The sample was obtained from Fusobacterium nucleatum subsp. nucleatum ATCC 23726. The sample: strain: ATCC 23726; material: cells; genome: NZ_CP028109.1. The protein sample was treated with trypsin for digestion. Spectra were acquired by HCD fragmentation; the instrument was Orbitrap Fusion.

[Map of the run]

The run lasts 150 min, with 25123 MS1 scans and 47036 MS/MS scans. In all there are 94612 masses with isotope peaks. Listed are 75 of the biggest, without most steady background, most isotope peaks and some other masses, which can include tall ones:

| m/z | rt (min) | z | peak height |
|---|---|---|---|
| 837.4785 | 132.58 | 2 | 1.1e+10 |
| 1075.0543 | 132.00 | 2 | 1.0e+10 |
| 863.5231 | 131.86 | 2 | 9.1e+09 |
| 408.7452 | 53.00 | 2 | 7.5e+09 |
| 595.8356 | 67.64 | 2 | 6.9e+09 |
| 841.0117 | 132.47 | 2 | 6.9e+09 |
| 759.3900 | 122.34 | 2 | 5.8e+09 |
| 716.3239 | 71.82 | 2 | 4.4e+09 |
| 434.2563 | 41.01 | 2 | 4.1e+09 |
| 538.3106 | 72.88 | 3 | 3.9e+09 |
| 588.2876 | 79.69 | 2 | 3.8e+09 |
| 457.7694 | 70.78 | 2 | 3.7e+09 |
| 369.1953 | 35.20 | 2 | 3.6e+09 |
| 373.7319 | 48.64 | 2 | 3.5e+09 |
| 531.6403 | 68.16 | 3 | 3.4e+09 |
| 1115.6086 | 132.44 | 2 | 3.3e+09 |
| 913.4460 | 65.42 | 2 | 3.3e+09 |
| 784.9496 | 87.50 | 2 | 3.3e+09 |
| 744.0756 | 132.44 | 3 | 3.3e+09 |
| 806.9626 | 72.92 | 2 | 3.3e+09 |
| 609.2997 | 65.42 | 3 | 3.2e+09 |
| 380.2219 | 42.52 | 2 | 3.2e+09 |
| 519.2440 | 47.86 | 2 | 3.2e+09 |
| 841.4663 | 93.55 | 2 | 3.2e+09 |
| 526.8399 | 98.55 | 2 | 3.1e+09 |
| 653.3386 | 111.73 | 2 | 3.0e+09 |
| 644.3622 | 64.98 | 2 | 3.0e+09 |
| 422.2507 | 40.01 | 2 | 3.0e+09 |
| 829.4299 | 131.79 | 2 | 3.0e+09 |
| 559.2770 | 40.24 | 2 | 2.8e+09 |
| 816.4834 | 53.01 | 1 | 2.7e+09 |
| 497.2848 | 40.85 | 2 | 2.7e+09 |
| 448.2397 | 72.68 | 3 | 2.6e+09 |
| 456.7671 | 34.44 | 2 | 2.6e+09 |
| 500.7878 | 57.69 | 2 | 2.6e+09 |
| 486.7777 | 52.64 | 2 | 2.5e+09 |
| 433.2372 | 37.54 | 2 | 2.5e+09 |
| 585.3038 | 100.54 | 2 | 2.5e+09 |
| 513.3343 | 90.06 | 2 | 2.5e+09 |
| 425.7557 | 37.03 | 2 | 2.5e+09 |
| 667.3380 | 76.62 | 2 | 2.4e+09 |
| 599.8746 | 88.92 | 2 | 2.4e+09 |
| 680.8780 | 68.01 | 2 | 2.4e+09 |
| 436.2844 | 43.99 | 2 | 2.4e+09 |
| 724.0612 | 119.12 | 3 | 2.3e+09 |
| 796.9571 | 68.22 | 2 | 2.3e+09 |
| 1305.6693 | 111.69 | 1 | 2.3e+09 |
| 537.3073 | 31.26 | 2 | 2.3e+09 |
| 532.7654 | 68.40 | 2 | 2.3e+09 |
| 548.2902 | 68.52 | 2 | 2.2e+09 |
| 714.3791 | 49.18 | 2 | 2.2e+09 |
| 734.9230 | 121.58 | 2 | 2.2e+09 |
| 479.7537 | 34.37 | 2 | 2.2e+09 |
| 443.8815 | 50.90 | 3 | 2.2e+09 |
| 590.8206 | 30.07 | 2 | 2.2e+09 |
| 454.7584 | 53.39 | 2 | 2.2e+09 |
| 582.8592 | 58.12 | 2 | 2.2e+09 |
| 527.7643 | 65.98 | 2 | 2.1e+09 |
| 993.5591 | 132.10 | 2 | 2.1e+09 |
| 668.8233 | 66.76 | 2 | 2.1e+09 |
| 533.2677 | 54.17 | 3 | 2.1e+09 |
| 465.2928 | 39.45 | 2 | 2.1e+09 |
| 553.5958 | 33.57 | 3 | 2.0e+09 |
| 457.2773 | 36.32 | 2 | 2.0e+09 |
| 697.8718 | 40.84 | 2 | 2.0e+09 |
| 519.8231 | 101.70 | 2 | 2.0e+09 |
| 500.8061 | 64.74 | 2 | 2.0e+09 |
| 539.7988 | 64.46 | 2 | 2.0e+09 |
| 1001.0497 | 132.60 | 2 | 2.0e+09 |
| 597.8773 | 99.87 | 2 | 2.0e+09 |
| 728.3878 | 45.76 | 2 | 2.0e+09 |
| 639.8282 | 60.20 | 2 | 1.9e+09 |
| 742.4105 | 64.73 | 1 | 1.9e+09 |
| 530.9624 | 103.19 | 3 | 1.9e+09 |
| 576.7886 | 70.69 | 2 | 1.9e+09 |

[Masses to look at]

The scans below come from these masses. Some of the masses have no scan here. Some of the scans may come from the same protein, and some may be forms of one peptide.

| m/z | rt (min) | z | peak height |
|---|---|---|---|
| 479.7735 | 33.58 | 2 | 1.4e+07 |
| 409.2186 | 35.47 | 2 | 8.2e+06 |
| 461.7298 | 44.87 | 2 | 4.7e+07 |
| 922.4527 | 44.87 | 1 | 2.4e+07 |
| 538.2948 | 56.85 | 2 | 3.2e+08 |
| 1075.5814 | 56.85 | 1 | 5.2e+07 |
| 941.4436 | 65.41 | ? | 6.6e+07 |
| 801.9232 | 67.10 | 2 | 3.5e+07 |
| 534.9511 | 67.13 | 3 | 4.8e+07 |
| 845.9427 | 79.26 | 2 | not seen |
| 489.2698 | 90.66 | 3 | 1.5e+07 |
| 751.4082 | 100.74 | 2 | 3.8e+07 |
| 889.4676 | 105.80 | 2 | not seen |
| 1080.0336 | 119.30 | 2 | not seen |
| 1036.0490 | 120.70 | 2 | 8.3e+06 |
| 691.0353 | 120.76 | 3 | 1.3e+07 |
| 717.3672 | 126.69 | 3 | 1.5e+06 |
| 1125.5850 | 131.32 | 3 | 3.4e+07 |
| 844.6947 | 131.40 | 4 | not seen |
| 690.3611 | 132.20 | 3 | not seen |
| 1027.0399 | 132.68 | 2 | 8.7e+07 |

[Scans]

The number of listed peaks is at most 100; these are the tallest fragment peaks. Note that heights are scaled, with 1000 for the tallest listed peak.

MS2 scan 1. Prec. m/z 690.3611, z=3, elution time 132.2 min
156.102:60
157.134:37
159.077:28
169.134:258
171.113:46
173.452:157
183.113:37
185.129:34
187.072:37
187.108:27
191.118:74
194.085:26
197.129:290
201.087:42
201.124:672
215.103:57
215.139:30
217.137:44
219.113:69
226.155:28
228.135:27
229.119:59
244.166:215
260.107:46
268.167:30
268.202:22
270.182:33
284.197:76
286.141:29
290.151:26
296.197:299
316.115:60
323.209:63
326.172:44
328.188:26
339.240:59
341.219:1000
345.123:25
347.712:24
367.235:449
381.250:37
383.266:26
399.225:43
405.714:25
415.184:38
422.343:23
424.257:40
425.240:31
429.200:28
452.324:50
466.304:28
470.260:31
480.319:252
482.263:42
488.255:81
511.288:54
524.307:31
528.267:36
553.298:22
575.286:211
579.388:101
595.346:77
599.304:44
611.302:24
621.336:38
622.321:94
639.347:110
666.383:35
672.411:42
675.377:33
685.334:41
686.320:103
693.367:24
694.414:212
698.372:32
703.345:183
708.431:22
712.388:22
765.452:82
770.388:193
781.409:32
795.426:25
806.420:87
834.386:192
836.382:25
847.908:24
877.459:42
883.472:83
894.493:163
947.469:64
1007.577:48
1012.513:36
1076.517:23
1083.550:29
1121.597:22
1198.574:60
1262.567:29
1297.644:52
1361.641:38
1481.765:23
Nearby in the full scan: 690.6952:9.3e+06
Peak identities: 244.166: y2 +PK, 341.219: y3 +P, 171.113: y3 2+, 488.255: y4 +M(+15.99), 575.286: y5 +S, 703.345: y6 +Q, 834.386: y7 +M, 947.469: y8 +L, 1076.517: y9 +E, 1262.567: y11 +DA, 1361.641: y12 +V, 229.119: b2 +DI, 326.172: b3 +P, 425.240: b4 +V, 524.307: b5 +V, 595.346: b6 +A, 708.431: b7 +I, 226.155: y2-H2O, 323.209: y3-H2O, 424.257: y4-CH4SO, 511.288: y5-CH4SO, 639.347: y6-CH4SO, 685.334: y6-H2O, 686.320: y6-NH3, 770.388: y7-CH4SO, 883.472: y8-CH4SO, 1012.513: y9-CH4SO, 1083.550: y10-CH4SO, 1198.574: y11-CH4SO, 1297.644: y12-CH4SO, 1481.765: y14-CH4SO, 201.124: a2, 270.182: internal VVA, 284.197: internal VAI, 286.141: internal VDA, 296.197: internal PVV, 316.115: internal DAE, 328.188: internal IVD, 367.235: internal PVVA, 383.266: internal VVAI, 399.225: internal AIVD, 415.184: internal VDAE, 429.200: internal DAEL, 480.319: internal PVVAI, 579.388: internal PVVAIV
Shortlist:
- DIPVVAIVDAELMQSM(+15.99)PPK	0.99

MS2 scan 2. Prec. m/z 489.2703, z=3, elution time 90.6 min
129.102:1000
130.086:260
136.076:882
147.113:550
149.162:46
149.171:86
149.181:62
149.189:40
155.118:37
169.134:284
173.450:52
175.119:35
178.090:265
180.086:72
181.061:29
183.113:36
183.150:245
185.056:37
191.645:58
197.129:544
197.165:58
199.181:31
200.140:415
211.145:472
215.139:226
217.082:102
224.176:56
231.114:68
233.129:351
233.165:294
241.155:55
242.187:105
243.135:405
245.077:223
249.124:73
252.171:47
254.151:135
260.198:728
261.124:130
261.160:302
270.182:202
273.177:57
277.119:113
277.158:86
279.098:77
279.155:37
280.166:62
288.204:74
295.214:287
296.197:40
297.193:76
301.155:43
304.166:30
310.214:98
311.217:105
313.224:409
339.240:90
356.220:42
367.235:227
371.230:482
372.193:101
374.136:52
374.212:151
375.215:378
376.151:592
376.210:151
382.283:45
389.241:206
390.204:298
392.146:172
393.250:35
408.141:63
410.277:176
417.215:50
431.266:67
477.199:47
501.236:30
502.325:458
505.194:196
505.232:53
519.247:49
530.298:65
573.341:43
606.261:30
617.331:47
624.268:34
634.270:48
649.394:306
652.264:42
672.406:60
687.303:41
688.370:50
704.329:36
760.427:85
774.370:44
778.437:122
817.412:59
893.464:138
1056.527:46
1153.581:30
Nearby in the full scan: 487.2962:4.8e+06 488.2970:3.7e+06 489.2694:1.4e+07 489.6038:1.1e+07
Peak identities: 147.113: y1 +K, 260.198: y2 +I, 389.241: y3 +E, 502.325: y4 +L, 649.394: y5 +F, 778.437: y6 +E, 893.464: y7 +D, 1056.527: y8 +Y, 1153.581: y9 +P, 200.140: b2 +AK, 313.224: b3 +I, 410.277: b4 +P, 573.341: b5 +Y, 688.370: b6 +D, 817.412: b7 +E, 129.102: y1-H2O, 130.086: y1-NH3, 242.187: y2-H2O, 371.230: y3-H2O, 760.427: y6-H2O, 183.113: b2-NH3, 295.214: b3-H2O, 296.197: b3-NH3, 393.250: b4-NH3, 197.129: b4-NH3 2+, 382.283: a4, 339.240: internal KIP, 356.220: internal LEI, 372.193: internal EFL-H2O, 374.136: internal DEF-H2O, 374.212: internal IPY, 376.151: internal PYD, 390.204: internal EFL, 392.146: internal DEF, 408.141: internal YDE, 505.194: internal PYDE, 505.232: internal DEFL, 519.247: internal EFLE, 652.264: internal PYDEF, 136.076: imm(Y)
Shortlist:
- AKIPYDEFLEIK	0.99

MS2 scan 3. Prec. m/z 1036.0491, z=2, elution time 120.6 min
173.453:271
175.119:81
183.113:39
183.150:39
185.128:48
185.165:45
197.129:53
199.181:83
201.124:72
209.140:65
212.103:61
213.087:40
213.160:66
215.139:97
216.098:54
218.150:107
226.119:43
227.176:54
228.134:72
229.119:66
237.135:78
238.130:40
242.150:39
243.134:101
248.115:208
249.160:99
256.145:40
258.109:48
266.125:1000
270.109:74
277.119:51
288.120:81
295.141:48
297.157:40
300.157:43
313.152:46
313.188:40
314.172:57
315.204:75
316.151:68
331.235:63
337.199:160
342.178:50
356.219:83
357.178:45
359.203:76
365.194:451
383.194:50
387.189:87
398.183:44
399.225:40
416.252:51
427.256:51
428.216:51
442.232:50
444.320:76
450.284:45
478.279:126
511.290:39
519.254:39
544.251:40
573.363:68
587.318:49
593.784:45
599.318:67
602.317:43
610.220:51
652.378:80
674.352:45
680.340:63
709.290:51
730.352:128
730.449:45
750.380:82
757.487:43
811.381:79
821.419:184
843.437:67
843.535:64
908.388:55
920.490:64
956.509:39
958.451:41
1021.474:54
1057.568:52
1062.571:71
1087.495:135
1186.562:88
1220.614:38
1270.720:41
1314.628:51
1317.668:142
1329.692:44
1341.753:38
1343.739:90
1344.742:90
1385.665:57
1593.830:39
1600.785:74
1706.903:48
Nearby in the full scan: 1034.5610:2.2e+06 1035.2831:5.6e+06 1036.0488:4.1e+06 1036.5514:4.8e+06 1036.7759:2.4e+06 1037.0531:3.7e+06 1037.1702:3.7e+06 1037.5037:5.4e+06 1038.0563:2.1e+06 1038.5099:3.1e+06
Peak identities: 218.150: y2 +AK, 331.235: y3 +I, 444.320: y4 +L, 573.363: y5 +E, 757.487: y7 +AI, 1593.830: y14, 1706.903: y15 +I, 266.125: b3 +GAH, 365.194: b4 +V, 478.279: b5 +I, 680.340: b7 +SD, 811.381: b8 +M, 958.451: b9 +F, 1087.495: b10 +E, 544.251: b10 2+, 1186.562: b11 +V, 593.784: b11 2+, 1314.628: b12 +Q, 1385.665: b13 +A, 201.124: y2-NH3, 248.115: b3-H2O, 238.130: a3, 337.199: a4, 450.284: a5, 313.188: internal QAI, 314.172: internal AIE, 316.151: internal ISD, 356.219: internal IEL, 357.178: internal EVQ, 427.256: internal AIEL, 428.216: internal EVQA, 442.232: internal QAIE
Shortlist:
- GAHVISDMFEVQAIELIAK	0.99
Apparently also in the isolation window: ASEVVLEAGALDVLVADTPAK (2+), giving 288.120: b3, 315.204: y3, 387.189: b4, 416.252: y4, 602.317: y6

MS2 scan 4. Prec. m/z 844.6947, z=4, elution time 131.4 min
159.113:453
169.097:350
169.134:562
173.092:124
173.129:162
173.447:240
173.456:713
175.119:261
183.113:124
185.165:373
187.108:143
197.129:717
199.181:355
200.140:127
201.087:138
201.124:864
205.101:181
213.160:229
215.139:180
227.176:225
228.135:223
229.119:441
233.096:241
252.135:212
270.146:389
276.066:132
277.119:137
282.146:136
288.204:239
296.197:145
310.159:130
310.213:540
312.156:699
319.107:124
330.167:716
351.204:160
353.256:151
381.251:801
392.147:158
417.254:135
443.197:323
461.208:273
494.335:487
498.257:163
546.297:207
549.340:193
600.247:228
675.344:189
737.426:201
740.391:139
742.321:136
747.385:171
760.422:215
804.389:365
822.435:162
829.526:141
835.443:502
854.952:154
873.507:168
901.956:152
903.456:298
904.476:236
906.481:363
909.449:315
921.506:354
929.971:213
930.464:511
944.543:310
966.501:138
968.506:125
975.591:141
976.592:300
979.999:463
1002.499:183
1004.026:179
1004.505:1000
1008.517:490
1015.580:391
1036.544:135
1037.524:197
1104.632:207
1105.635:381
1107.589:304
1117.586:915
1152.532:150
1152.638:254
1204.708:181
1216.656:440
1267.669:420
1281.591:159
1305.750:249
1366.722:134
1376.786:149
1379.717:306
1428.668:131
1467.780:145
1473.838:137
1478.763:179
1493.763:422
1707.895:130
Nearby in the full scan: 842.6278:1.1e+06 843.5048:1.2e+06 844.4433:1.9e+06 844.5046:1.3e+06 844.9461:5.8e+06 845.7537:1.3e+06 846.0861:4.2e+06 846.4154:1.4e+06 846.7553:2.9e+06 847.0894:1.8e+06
Peak identities: 417.254: y3 +NRK, 546.297: y4 +E, 675.344: y5 +E, 804.389: y6 +E, 903.456: y7 +V, 1004.505: y8 +T, 1117.586: y9 +I, 1216.656: y10 +V, 1379.717: y11 +Y, 1493.763: y12 +N, 747.385: y12 2+, 1707.895: y14 +TI, 968.506: y16 2+ +EV, 1004.026: y17 2+ +A, 187.108: b2 +SV, 169.097: b2-H2O, 549.340: b6-H2O, 159.113: a2, 296.197: internal VPV, 310.213: internal PVI, 312.156: internal EVT-H2O, 319.107: internal TC(+57.02)G, 330.167: internal EVT, 381.251: internal PVIA, 494.335: internal PVIAL
Shortlist:
- SVPVIALPTTC(+57.02)GTAAEVTINYVITVEEENRK via the M+1 peak	0.90

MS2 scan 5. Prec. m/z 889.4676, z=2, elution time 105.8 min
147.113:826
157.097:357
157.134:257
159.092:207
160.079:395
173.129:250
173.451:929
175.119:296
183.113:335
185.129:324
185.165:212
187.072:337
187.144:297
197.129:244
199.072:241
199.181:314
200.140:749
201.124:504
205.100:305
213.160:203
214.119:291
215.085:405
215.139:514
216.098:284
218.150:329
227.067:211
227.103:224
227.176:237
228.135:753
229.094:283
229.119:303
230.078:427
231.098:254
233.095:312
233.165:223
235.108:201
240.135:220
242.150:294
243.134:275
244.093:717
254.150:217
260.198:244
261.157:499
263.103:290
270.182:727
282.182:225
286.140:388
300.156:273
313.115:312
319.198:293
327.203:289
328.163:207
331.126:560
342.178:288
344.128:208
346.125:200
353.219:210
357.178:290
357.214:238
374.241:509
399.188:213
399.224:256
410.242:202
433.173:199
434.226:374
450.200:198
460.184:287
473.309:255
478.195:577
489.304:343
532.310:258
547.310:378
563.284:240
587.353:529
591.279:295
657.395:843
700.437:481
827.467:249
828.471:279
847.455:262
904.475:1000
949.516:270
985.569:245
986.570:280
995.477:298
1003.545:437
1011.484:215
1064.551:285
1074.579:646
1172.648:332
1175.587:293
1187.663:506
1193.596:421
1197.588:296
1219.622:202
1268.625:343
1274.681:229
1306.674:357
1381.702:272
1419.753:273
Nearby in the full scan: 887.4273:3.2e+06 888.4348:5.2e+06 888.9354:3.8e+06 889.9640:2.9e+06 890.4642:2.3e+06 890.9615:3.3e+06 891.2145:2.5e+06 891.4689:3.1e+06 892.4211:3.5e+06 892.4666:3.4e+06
Peak identities: 147.113: y1 +K, 218.150: y2 +A, 319.198: y3 +T, 434.226: y4 +D, 547.310: y5 +I, 847.455: y9, 904.475: y10 +G, 1003.545: y11 +V, 1074.579: y12 +A, 1187.663: y13 +I, 216.098: b3 +SGA, 331.126: b4 +D, 478.195: b5 +F, 591.279: b6 +I, 200.140: y2-H2O, 201.124: y2-NH3, 313.115: b4-H2O, 460.184: b5-H2O, 450.200: a5, 563.284: a6, 214.119: internal VGG, 228.135: internal AVG, 244.093: internal GAD, 357.214: internal GSVI
Shortlist:
- SGADFIIAVGGGSVIDTAK	0.99
Apparently also in the isolation window: MTEDQWDAVINVNLK (2+), giving 233.095: b2, 260.198: y2, 374.241: y3, 473.309: y4, 587.353: y5, 700.437: y6, 985.569: y9

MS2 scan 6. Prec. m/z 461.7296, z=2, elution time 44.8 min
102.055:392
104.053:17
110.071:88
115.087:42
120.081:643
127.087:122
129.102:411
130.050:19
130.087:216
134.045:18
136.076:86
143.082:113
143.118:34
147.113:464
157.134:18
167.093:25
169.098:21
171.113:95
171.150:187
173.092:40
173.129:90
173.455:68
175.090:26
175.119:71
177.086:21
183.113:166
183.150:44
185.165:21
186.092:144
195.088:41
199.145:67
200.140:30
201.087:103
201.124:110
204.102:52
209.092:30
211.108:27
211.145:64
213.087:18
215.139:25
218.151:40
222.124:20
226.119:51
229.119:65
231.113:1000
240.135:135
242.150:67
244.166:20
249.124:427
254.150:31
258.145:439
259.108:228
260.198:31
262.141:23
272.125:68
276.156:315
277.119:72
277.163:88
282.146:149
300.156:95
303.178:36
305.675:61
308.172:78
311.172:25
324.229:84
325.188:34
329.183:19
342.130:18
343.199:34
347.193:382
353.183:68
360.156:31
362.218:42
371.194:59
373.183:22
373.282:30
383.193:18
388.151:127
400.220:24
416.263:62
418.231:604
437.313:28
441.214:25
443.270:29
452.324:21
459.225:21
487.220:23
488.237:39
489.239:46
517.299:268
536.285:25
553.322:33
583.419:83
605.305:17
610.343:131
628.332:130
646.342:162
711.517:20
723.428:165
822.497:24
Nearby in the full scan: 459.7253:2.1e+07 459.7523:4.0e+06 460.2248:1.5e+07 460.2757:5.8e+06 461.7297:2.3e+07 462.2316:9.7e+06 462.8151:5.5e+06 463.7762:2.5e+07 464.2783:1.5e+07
Peak identities: 147.113: y1 +K, 276.156: y2 +E, 347.193: y3 +A, 418.231: y4 +A, 517.299: y5 +V, 646.342: y6 +E, 277.119: b2 +EF, 129.102: y1-H2O, 130.087: y1-NH3, 258.145: y2-H2O, 329.183: y3-H2O, 400.220: y4-H2O, 628.332: y6-H2O, 259.108: b2-H2O, 388.151: b3-H2O, 487.220: b4-H2O, 102.055: a1, 249.124: a2, 115.087: internal AA-CO, 143.082: internal AA, 143.118: internal VA-CO, 171.113: internal VA, 173.092: internal AE-CO, 201.087: internal AE, 201.124: internal EV-CO, 211.108: internal EV-H2O, 229.119: internal EV, 242.150: internal VAA, 272.125: internal AAE, 282.146: internal EVA-H2O, 300.156: internal EVA, 371.194: internal EVAA, 120.081: imm(F)
Shortlist:
- EFEVAAEK	0.99

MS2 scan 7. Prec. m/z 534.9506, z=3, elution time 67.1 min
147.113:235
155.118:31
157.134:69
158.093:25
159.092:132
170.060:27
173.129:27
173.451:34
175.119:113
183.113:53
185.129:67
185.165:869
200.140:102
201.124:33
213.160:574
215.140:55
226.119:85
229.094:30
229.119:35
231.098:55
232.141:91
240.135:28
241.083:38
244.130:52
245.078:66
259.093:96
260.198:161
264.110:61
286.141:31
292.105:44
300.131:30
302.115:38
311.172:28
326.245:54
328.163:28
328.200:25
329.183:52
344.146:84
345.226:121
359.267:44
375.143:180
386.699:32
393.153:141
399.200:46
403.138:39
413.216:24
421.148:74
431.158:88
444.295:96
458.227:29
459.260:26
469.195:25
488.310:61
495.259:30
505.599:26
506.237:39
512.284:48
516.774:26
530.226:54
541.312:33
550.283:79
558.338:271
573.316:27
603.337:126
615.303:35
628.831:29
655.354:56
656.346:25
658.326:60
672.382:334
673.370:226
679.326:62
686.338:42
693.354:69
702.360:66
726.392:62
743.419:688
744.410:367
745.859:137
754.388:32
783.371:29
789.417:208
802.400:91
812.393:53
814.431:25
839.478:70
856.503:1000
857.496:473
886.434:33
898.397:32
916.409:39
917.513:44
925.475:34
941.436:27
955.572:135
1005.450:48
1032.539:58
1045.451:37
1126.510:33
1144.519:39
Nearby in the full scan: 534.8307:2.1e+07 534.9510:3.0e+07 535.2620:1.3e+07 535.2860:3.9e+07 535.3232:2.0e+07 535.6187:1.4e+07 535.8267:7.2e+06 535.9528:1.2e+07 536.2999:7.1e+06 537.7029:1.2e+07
Peak identities: 147.113: y1 +K, 260.198: y2 +I, 359.267: y3 +V, 488.310: y4 +E, 603.337: y5 +D, 789.417: y6 +W, 917.513: y7 +K, 459.260: y7 2+, 1032.539: y8 +D, 516.774: y8 2+, 573.316: y9 2+ +L, 702.360: y11 2+ +EE, 200.140: b2 +AK, 329.183: b3 +E, 458.227: b4 +E, 686.338: b6 +LD, 814.431: b7 +K, 386.699: y6-NH3 2+, 628.831: y10-H2O 2+, 693.354: y11-H2O 2+, 183.113: b2-NH3, 311.172: b3-H2O, 159.092: imm(W)
Shortlist:
- AKEELDKWDEVIK	0.99
Apparently also in the isolation window: IVIANNVIGR (2+), giving 175.119: y1, 213.160: b2, 232.141: y2, 326.245: b3, 345.226: y3, 444.295: y4, 558.338: y5, 672.382: y6, 743.419: y7, 856.503: y8, 955.572: y9

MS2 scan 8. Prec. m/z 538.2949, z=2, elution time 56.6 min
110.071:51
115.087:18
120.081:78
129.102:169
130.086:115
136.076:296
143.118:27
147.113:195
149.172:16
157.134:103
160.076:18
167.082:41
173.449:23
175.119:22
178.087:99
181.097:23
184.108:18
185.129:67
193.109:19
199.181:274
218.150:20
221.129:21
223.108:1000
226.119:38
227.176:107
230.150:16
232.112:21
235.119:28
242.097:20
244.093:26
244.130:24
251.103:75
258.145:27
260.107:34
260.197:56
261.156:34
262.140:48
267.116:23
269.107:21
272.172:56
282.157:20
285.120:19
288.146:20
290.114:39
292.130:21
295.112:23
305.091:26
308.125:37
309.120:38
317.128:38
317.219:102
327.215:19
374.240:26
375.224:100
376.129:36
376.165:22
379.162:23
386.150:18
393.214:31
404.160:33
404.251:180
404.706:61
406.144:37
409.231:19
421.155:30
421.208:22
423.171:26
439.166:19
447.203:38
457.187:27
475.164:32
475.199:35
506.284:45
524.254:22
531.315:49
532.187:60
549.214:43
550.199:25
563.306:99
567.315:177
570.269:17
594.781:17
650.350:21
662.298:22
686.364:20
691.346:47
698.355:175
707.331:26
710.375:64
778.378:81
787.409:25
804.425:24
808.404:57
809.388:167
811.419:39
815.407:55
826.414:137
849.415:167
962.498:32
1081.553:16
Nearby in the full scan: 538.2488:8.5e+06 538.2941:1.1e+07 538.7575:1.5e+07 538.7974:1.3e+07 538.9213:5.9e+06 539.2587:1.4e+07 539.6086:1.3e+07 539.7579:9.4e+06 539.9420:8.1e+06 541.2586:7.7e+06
Peak identities: 147.113: y1 +K, 262.140: y2 +D, 375.224: y3 +L, 531.315: y5 +GV, 691.346: y6 +C(+57.02), 778.378: y7 +S, 849.415: y8 +A, 962.498: y9 +L, 227.176: b2 +IL, 129.102: y1-H2O, 130.086: y1-NH3, 244.130: y2-H2O, 199.181: a2
Shortlist:
- ILASC(+57.02)GVLDK	0.99
Apparently also in the isolation window: SYQMYSGIK (2+), giving 251.103: b2, 260.197: y2, 317.219: y3, 379.162: b3, 404.251: y4, 567.315: y5, 698.355: y6, 826.414: y7

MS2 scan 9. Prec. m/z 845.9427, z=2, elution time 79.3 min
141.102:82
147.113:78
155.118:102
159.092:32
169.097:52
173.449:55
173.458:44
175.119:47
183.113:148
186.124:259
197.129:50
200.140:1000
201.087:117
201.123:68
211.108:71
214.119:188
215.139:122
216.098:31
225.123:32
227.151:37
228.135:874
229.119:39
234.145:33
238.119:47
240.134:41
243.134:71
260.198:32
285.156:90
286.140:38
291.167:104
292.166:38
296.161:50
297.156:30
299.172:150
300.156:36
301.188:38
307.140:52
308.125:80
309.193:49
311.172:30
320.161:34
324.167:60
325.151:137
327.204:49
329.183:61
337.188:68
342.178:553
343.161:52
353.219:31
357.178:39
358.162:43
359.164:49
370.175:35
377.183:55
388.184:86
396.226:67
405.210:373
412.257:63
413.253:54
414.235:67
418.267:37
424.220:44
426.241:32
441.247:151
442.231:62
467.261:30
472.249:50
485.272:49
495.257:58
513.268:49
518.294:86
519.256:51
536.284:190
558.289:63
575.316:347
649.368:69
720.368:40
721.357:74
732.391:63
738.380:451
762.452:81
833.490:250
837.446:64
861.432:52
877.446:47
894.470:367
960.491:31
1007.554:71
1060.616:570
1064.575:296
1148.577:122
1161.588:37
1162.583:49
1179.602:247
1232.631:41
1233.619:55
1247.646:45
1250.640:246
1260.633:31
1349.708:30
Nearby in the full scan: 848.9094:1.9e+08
Peak identities: no assignments
Shortlist: unknown

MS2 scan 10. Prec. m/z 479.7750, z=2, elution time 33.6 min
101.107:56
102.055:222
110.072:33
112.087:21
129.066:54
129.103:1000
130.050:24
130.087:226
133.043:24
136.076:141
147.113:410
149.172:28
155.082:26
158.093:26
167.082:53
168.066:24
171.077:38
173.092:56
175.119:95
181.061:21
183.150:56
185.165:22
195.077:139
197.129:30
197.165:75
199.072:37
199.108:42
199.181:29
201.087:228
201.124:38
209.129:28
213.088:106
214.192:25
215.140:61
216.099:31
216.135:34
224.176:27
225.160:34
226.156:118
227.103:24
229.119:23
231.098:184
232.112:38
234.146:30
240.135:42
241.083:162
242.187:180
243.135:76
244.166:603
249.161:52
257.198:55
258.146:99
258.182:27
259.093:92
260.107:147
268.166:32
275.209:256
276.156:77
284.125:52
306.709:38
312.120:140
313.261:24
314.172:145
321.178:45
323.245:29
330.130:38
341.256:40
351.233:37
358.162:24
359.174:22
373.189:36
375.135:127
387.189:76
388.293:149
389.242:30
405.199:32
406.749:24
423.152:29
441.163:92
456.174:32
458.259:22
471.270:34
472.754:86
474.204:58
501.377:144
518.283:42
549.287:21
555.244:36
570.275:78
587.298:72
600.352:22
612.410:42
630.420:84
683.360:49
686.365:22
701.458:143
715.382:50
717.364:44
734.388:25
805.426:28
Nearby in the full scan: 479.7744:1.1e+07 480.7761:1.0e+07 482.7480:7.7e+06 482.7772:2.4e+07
Peak identities: 147.113: y1 +K, 244.166: y2 +P, 458.259: y4 +VD, 717.364: y6 +VC(+57.02), 242.187: b2 +KI, 341.256: b3 +V, 600.352: b5 +C(+57.02)V, 715.382: b6 +D, 129.103: y1-H2O, 130.087: y1-NH3, 226.156: y2-H2O, 224.176: b2-H2O, 225.160: b2-NH3, 323.245: b3-H2O, 101.107: a1, 214.192: a2, 313.261: a3, 359.174: internal VC(+57.02)V, 373.189: internal IVC(+57.02), 375.135: internal C(+57.02)VD, 474.204: internal VC(+57.02)VD, 133.043: imm(C(cam))
Shortlist:
- KIVC(+57.02)VDPK	0.99
Apparently also in the isolation window: EEAEILKK (2+), giving 259.093: b2, 275.209: y2, 330.130: b3, 388.293: y3, 501.377: y4, 630.420: y5, 701.458: y6

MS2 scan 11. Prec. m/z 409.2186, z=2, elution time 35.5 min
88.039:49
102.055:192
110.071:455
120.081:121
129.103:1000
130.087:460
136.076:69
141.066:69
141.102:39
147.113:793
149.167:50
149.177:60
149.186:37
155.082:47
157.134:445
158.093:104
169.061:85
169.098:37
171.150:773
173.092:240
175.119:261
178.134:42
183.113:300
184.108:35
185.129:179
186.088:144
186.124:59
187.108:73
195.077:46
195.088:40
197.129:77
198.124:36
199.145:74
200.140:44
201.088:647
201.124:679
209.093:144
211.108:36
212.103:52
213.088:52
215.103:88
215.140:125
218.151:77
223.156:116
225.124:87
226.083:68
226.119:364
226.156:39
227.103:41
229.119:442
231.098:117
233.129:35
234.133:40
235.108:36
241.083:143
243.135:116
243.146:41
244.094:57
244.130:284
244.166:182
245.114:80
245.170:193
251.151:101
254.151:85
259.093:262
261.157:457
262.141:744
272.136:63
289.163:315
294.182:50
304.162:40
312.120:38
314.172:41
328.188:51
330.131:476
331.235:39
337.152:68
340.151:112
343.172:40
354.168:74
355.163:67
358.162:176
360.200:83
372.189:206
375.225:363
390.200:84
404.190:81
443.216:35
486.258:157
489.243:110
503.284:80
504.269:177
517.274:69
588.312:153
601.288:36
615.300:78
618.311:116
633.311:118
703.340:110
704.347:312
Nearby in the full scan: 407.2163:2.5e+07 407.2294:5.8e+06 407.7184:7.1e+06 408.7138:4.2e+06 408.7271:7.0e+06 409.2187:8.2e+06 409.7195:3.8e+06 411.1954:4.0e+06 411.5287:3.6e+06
Peak identities: 147.113: y1 +K, 262.141: y2 +D, 375.225: y3 +L, 504.269: y4 +E, 633.311: y5 +E, 704.347: y6 +A, 185.129: b2 +IA, 314.172: b3 +E, 443.216: b4 +E, 129.103: y1-H2O, 130.087: y1-NH3, 244.130: y2-H2O, 245.114: y2-NH3, 486.258: y4-H2O, 615.300: y5-H2O, 157.134: a2, 312.120: internal AEE-H2O, 330.131: internal AEE, 340.151: internal ELD-H2O, 358.162: internal ELD, 88.039: imm(D), 102.055: imm(E)
Shortlist:
- IAEELDK	0.95

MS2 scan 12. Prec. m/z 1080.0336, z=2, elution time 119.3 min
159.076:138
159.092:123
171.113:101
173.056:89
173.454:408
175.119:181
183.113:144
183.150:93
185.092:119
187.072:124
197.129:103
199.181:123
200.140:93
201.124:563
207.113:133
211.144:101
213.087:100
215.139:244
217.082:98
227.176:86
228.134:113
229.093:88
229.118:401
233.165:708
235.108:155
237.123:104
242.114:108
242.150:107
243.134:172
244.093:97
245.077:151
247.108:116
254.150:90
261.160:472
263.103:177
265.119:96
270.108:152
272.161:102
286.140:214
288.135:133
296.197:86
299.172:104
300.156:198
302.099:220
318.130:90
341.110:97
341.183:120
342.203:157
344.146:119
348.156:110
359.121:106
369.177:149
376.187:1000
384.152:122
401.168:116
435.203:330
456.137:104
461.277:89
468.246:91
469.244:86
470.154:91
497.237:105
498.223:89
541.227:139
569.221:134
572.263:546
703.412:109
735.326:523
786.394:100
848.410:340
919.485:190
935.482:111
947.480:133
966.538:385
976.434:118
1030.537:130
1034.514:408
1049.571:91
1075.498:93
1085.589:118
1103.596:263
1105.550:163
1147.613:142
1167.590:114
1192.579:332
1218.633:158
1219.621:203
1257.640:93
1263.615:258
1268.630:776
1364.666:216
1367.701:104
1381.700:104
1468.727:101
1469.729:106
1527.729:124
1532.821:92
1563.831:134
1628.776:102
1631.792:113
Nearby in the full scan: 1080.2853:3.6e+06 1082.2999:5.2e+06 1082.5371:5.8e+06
Peak identities: no assignments
Shortlist: none found
Some peaks fit a peptide that may have been co-isolated: LFDIGEGDEVITSAYTYTASASVIYHC(+57.02)GAK (3+), giving 261.160: b2, 376.187: b3, 435.203: y4, 572.263: y5, 735.326: y6, 848.410: y7, 947.480: y8, 1034.514: y9, 1075.498: b10, 1105.550: y10, 1192.579: y11, 1263.615: y12, 1364.666: y13, 1527.729: y14, 1628.776: y15

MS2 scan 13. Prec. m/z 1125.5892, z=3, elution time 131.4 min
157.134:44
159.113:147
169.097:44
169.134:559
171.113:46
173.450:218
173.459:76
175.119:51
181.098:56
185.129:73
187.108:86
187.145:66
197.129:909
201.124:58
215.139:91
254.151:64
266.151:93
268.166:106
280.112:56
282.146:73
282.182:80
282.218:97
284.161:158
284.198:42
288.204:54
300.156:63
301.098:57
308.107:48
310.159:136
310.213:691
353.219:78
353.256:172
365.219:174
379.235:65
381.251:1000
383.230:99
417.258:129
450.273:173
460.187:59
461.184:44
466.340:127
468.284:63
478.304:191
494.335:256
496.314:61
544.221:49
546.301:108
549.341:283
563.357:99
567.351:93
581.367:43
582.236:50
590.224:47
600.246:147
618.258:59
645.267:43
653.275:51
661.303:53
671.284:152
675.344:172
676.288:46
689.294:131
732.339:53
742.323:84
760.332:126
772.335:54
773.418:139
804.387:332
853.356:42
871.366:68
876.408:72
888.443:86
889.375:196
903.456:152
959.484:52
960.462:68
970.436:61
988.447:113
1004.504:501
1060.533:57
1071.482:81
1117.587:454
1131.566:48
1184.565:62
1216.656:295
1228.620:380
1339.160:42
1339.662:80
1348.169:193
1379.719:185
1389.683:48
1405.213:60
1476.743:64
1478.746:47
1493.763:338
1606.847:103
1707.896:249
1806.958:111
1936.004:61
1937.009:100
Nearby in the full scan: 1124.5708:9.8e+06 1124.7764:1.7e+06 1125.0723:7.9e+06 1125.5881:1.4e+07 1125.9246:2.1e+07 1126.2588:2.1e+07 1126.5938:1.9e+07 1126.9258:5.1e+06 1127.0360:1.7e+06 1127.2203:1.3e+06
Peak identities: 417.258: y3 +NRK, 546.301: y4 +E, 675.344: y5 +E, 804.387: y6 +E, 903.456: y7 +V, 1004.504: y8 +T, 1117.587: y9 +I, 1216.656: y10 +V, 1379.719: y11 +Y, 1493.763: y12 +N, 1606.847: y13 +I, 1707.896: y14 +T, 1806.958: y15 +V, 1936.004: y16 +E, 1348.169: y24 2+, 187.108: b2 +SV, 284.161: b3 +P, 383.230: b4 +V, 496.314: b5 +I, 567.351: b6 +A, 1476.743: y12-NH3, 1339.160: y24-H2O 2+, 1339.662: y24-NH3 2+, 169.097: b2-H2O, 266.151: b3-H2O, 365.219: b4-H2O, 478.304: b5-H2O, 549.341: b6-H2O, 159.113: a2, 282.146: internal PTT-H2O, 282.182: internal ALP, 284.198: internal VIA, 300.156: internal PTT, 310.213: internal PVI, 381.251: internal PVIA, 460.187: internal PTTC(+57.02), 494.335: internal PVIAL, 618.258: internal PTTC(+57.02)GT, 1937.009: y16 isotope
Shortlist:
- SVPVIALPTTC(+57.02)GTAAEVTINYVITVEEENRK	0.99

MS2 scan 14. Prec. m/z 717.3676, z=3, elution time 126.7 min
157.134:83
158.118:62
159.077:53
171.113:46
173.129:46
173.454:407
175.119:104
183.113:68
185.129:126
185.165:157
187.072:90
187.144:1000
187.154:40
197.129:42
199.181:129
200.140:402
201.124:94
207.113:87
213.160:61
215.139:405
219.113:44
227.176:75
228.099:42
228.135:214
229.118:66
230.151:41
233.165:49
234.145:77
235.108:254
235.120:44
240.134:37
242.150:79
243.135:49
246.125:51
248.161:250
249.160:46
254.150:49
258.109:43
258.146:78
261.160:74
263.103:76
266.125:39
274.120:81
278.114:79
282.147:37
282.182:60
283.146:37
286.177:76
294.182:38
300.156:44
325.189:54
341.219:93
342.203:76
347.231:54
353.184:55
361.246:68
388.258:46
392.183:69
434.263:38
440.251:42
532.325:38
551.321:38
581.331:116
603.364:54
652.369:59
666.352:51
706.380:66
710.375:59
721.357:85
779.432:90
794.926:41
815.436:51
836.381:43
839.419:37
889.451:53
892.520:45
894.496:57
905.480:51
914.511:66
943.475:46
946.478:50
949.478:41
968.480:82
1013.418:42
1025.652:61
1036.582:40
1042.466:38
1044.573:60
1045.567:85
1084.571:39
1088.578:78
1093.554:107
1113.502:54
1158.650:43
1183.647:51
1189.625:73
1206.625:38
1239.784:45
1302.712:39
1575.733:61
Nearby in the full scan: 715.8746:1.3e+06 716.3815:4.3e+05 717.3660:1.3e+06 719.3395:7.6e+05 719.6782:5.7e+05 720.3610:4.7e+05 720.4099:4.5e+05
Peak identities: 248.161: y2 +TK, 361.246: y3 +I, 581.331: y5 +GY, 710.375: y6 +E, 894.496: y8 +AI, 1088.578: y9 +H(+57.02), 1189.625: y10 +T, 1302.712: y11 +L, 889.451: y16 2+, 968.480: y18 2+ +AS, 215.139: b2 +TI, 286.177: b3 +A, 230.151: y2-H2O, 197.129: b2-H2O, 187.144: a2, 300.156: internal DAL
Shortlist:
- TIASTGMDALTH(+57.02)AIEGYITK	0.90

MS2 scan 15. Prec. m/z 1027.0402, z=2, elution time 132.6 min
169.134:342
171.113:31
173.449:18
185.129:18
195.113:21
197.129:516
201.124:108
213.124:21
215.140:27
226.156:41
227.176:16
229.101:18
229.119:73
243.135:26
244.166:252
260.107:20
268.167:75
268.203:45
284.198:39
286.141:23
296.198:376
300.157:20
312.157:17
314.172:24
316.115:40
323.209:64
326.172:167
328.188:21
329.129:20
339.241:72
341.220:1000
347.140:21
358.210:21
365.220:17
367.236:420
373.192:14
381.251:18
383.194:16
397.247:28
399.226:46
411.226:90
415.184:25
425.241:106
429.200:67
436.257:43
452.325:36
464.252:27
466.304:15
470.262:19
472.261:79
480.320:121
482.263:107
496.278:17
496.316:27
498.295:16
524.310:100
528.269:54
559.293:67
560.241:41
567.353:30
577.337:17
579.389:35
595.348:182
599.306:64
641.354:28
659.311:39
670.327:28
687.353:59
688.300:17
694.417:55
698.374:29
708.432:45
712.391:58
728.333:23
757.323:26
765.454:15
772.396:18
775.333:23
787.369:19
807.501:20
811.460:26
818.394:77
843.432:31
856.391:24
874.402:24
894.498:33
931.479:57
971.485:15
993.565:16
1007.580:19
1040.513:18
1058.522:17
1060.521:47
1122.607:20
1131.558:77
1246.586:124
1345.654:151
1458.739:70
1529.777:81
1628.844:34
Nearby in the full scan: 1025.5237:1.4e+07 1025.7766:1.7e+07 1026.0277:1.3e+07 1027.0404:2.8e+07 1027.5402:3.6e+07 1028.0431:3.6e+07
Against scan 1, the neutral mass is about 16.00 Da lighter. Recurring here: scan 1's b2, b3, b4, b5, b6, b7, y2 and y3. Moved by the same mass: scan 1's y4 to 472.261, y5 to 559.293, y6 to 687.353, y7 to 818.394, y8 to 931.479.
Peak identities: 244.166: y2 +PK, 341.220: y3 +P, 472.261: y4 +M, 559.293: y5 +S, 687.353: y6 +Q, 818.394: y7 +M, 931.479: y8 +L, 1060.521: y9 +E, 1131.558: y10 +A, 1246.586: y11 +D, 1345.654: y12 +V, 1458.739: y13 +I, 1529.777: y14 +A, 1628.844: y15 +V, 229.119: b2 +DI, 326.172: b3 +P, 425.241: b4 +V, 524.310: b5 +V, 595.348: b6 +A, 708.432: b7 +I, 807.501: b8 +V, 993.565: b10 +DA, 1122.607: b11 +E, 226.156: y2-H2O, 323.209: y3-H2O, 670.327: y6-NH3, 577.337: b6-H2O, 201.124: a2, 397.247: a4, 496.316: a5, 567.353: a6, 169.134: internal PV-CO, 171.113: internal VA, 185.129: internal AI, 195.113: internal PP, 197.129: internal PV, 215.140: internal EL-CO, 229.101: internal MP, 243.135: internal EL, 260.107: internal MQ, 284.198: internal VAI, 286.141: internal VDA, 296.198: internal PVV, 314.172: internal AEL, 316.115: internal DAE, 328.188: internal IVD, 329.129: internal MQS-H2O, 347.140: internal MQS, 367.236: internal PVVA, 373.192: internal LMQ, 399.226: internal AIVD, 415.184: internal VDAE, 429.200: internal DAEL, 480.320: internal PVVAI, 579.389: internal PVVAIV
Shortlist:
- DIPVVAIVDAELMQSMPPK	0.99

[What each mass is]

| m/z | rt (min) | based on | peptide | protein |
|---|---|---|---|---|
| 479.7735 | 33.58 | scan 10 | KIVC(+57.02)VDPK | Alcohol dehydrogenase, iron-dependent (D5RB58) |
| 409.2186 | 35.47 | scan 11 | IAEELDK | Lipoprotein (D5RCQ3) |
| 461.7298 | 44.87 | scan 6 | EFEVAAEK | Lipoprotein (D5RCQ3) |
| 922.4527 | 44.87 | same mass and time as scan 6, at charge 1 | EFEVAAEK | Lipoprotein (D5RCQ3) |
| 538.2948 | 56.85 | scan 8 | ILASC(+57.02)GVLDK | Alcohol dehydrogenase, iron-dependent (D5RB58) |
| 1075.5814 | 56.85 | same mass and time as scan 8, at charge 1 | ILASC(+57.02)GVLDK | Alcohol dehydrogenase, iron-dependent (D5RB58) |
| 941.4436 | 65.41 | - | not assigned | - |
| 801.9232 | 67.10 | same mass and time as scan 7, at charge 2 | AKEELDKWDEVIK | Lipoprotein (D5RCQ3) |
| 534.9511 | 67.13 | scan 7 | AKEELDKWDEVIK | Lipoprotein (D5RCQ3) |
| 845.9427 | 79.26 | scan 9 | not assigned | - |
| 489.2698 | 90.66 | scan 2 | AKIPYDEFLEIK | Alcohol dehydrogenase, iron-dependent (D5RB58) |
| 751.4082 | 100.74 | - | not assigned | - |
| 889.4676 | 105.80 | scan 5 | SGADFIIAVGGGSVIDTAK | Alcohol dehydrogenase, iron-dependent (D5RB58) |
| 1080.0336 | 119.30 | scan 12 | not assigned | - |
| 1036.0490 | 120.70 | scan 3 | GAHVISDMFEVQAIELIAK | Alcohol dehydrogenase, iron-dependent (D5RB58) |
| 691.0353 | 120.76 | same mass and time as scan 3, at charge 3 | GAHVISDMFEVQAIELIAK | Alcohol dehydrogenase, iron-dependent (D5RB58) |
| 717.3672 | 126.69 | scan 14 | TIASTGMDALTH(+57.02)AIEGYITK | Alcohol dehydrogenase, iron-dependent (D5RB58) |
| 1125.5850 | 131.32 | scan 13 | SVPVIALPTTC(+57.02)GTAAEVTINYVITVEEENRK | Alcohol dehydrogenase, iron-dependent (D5RB58) |
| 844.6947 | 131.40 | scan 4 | SVPVIALPTTC(+57.02)GTAAEVTINYVITVEEENRK via the M+1 peak | Alcohol dehydrogenase, iron-dependent (D5RB58) |
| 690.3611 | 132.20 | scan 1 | DIPVVAIVDAELMQSM(+15.99)PPK | Alcohol dehydrogenase, iron-dependent (D5RB58) |
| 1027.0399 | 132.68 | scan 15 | DIPVVAIVDAELMQSMPPK | Alcohol dehydrogenase, iron-dependent (D5RB58) |

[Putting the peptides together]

- Scans 1, 2, 3, 4, 5, 8, 10, 13, 14 and 15: 8 peptides of Alcohol dehydrogenase, iron-dependent (HMPREF0397_0443, D5RB58). These scans cover residues 39-48, 56-67, 85-103 and 130-225 of its 234 residues.
- Scans 6, 7 and 11: 3 peptides of Lipoprotein (HMPREF0397_0988, D5RCQ3). These scans cover residues 35-42, 65-71 and 80-92 of its 98 residues.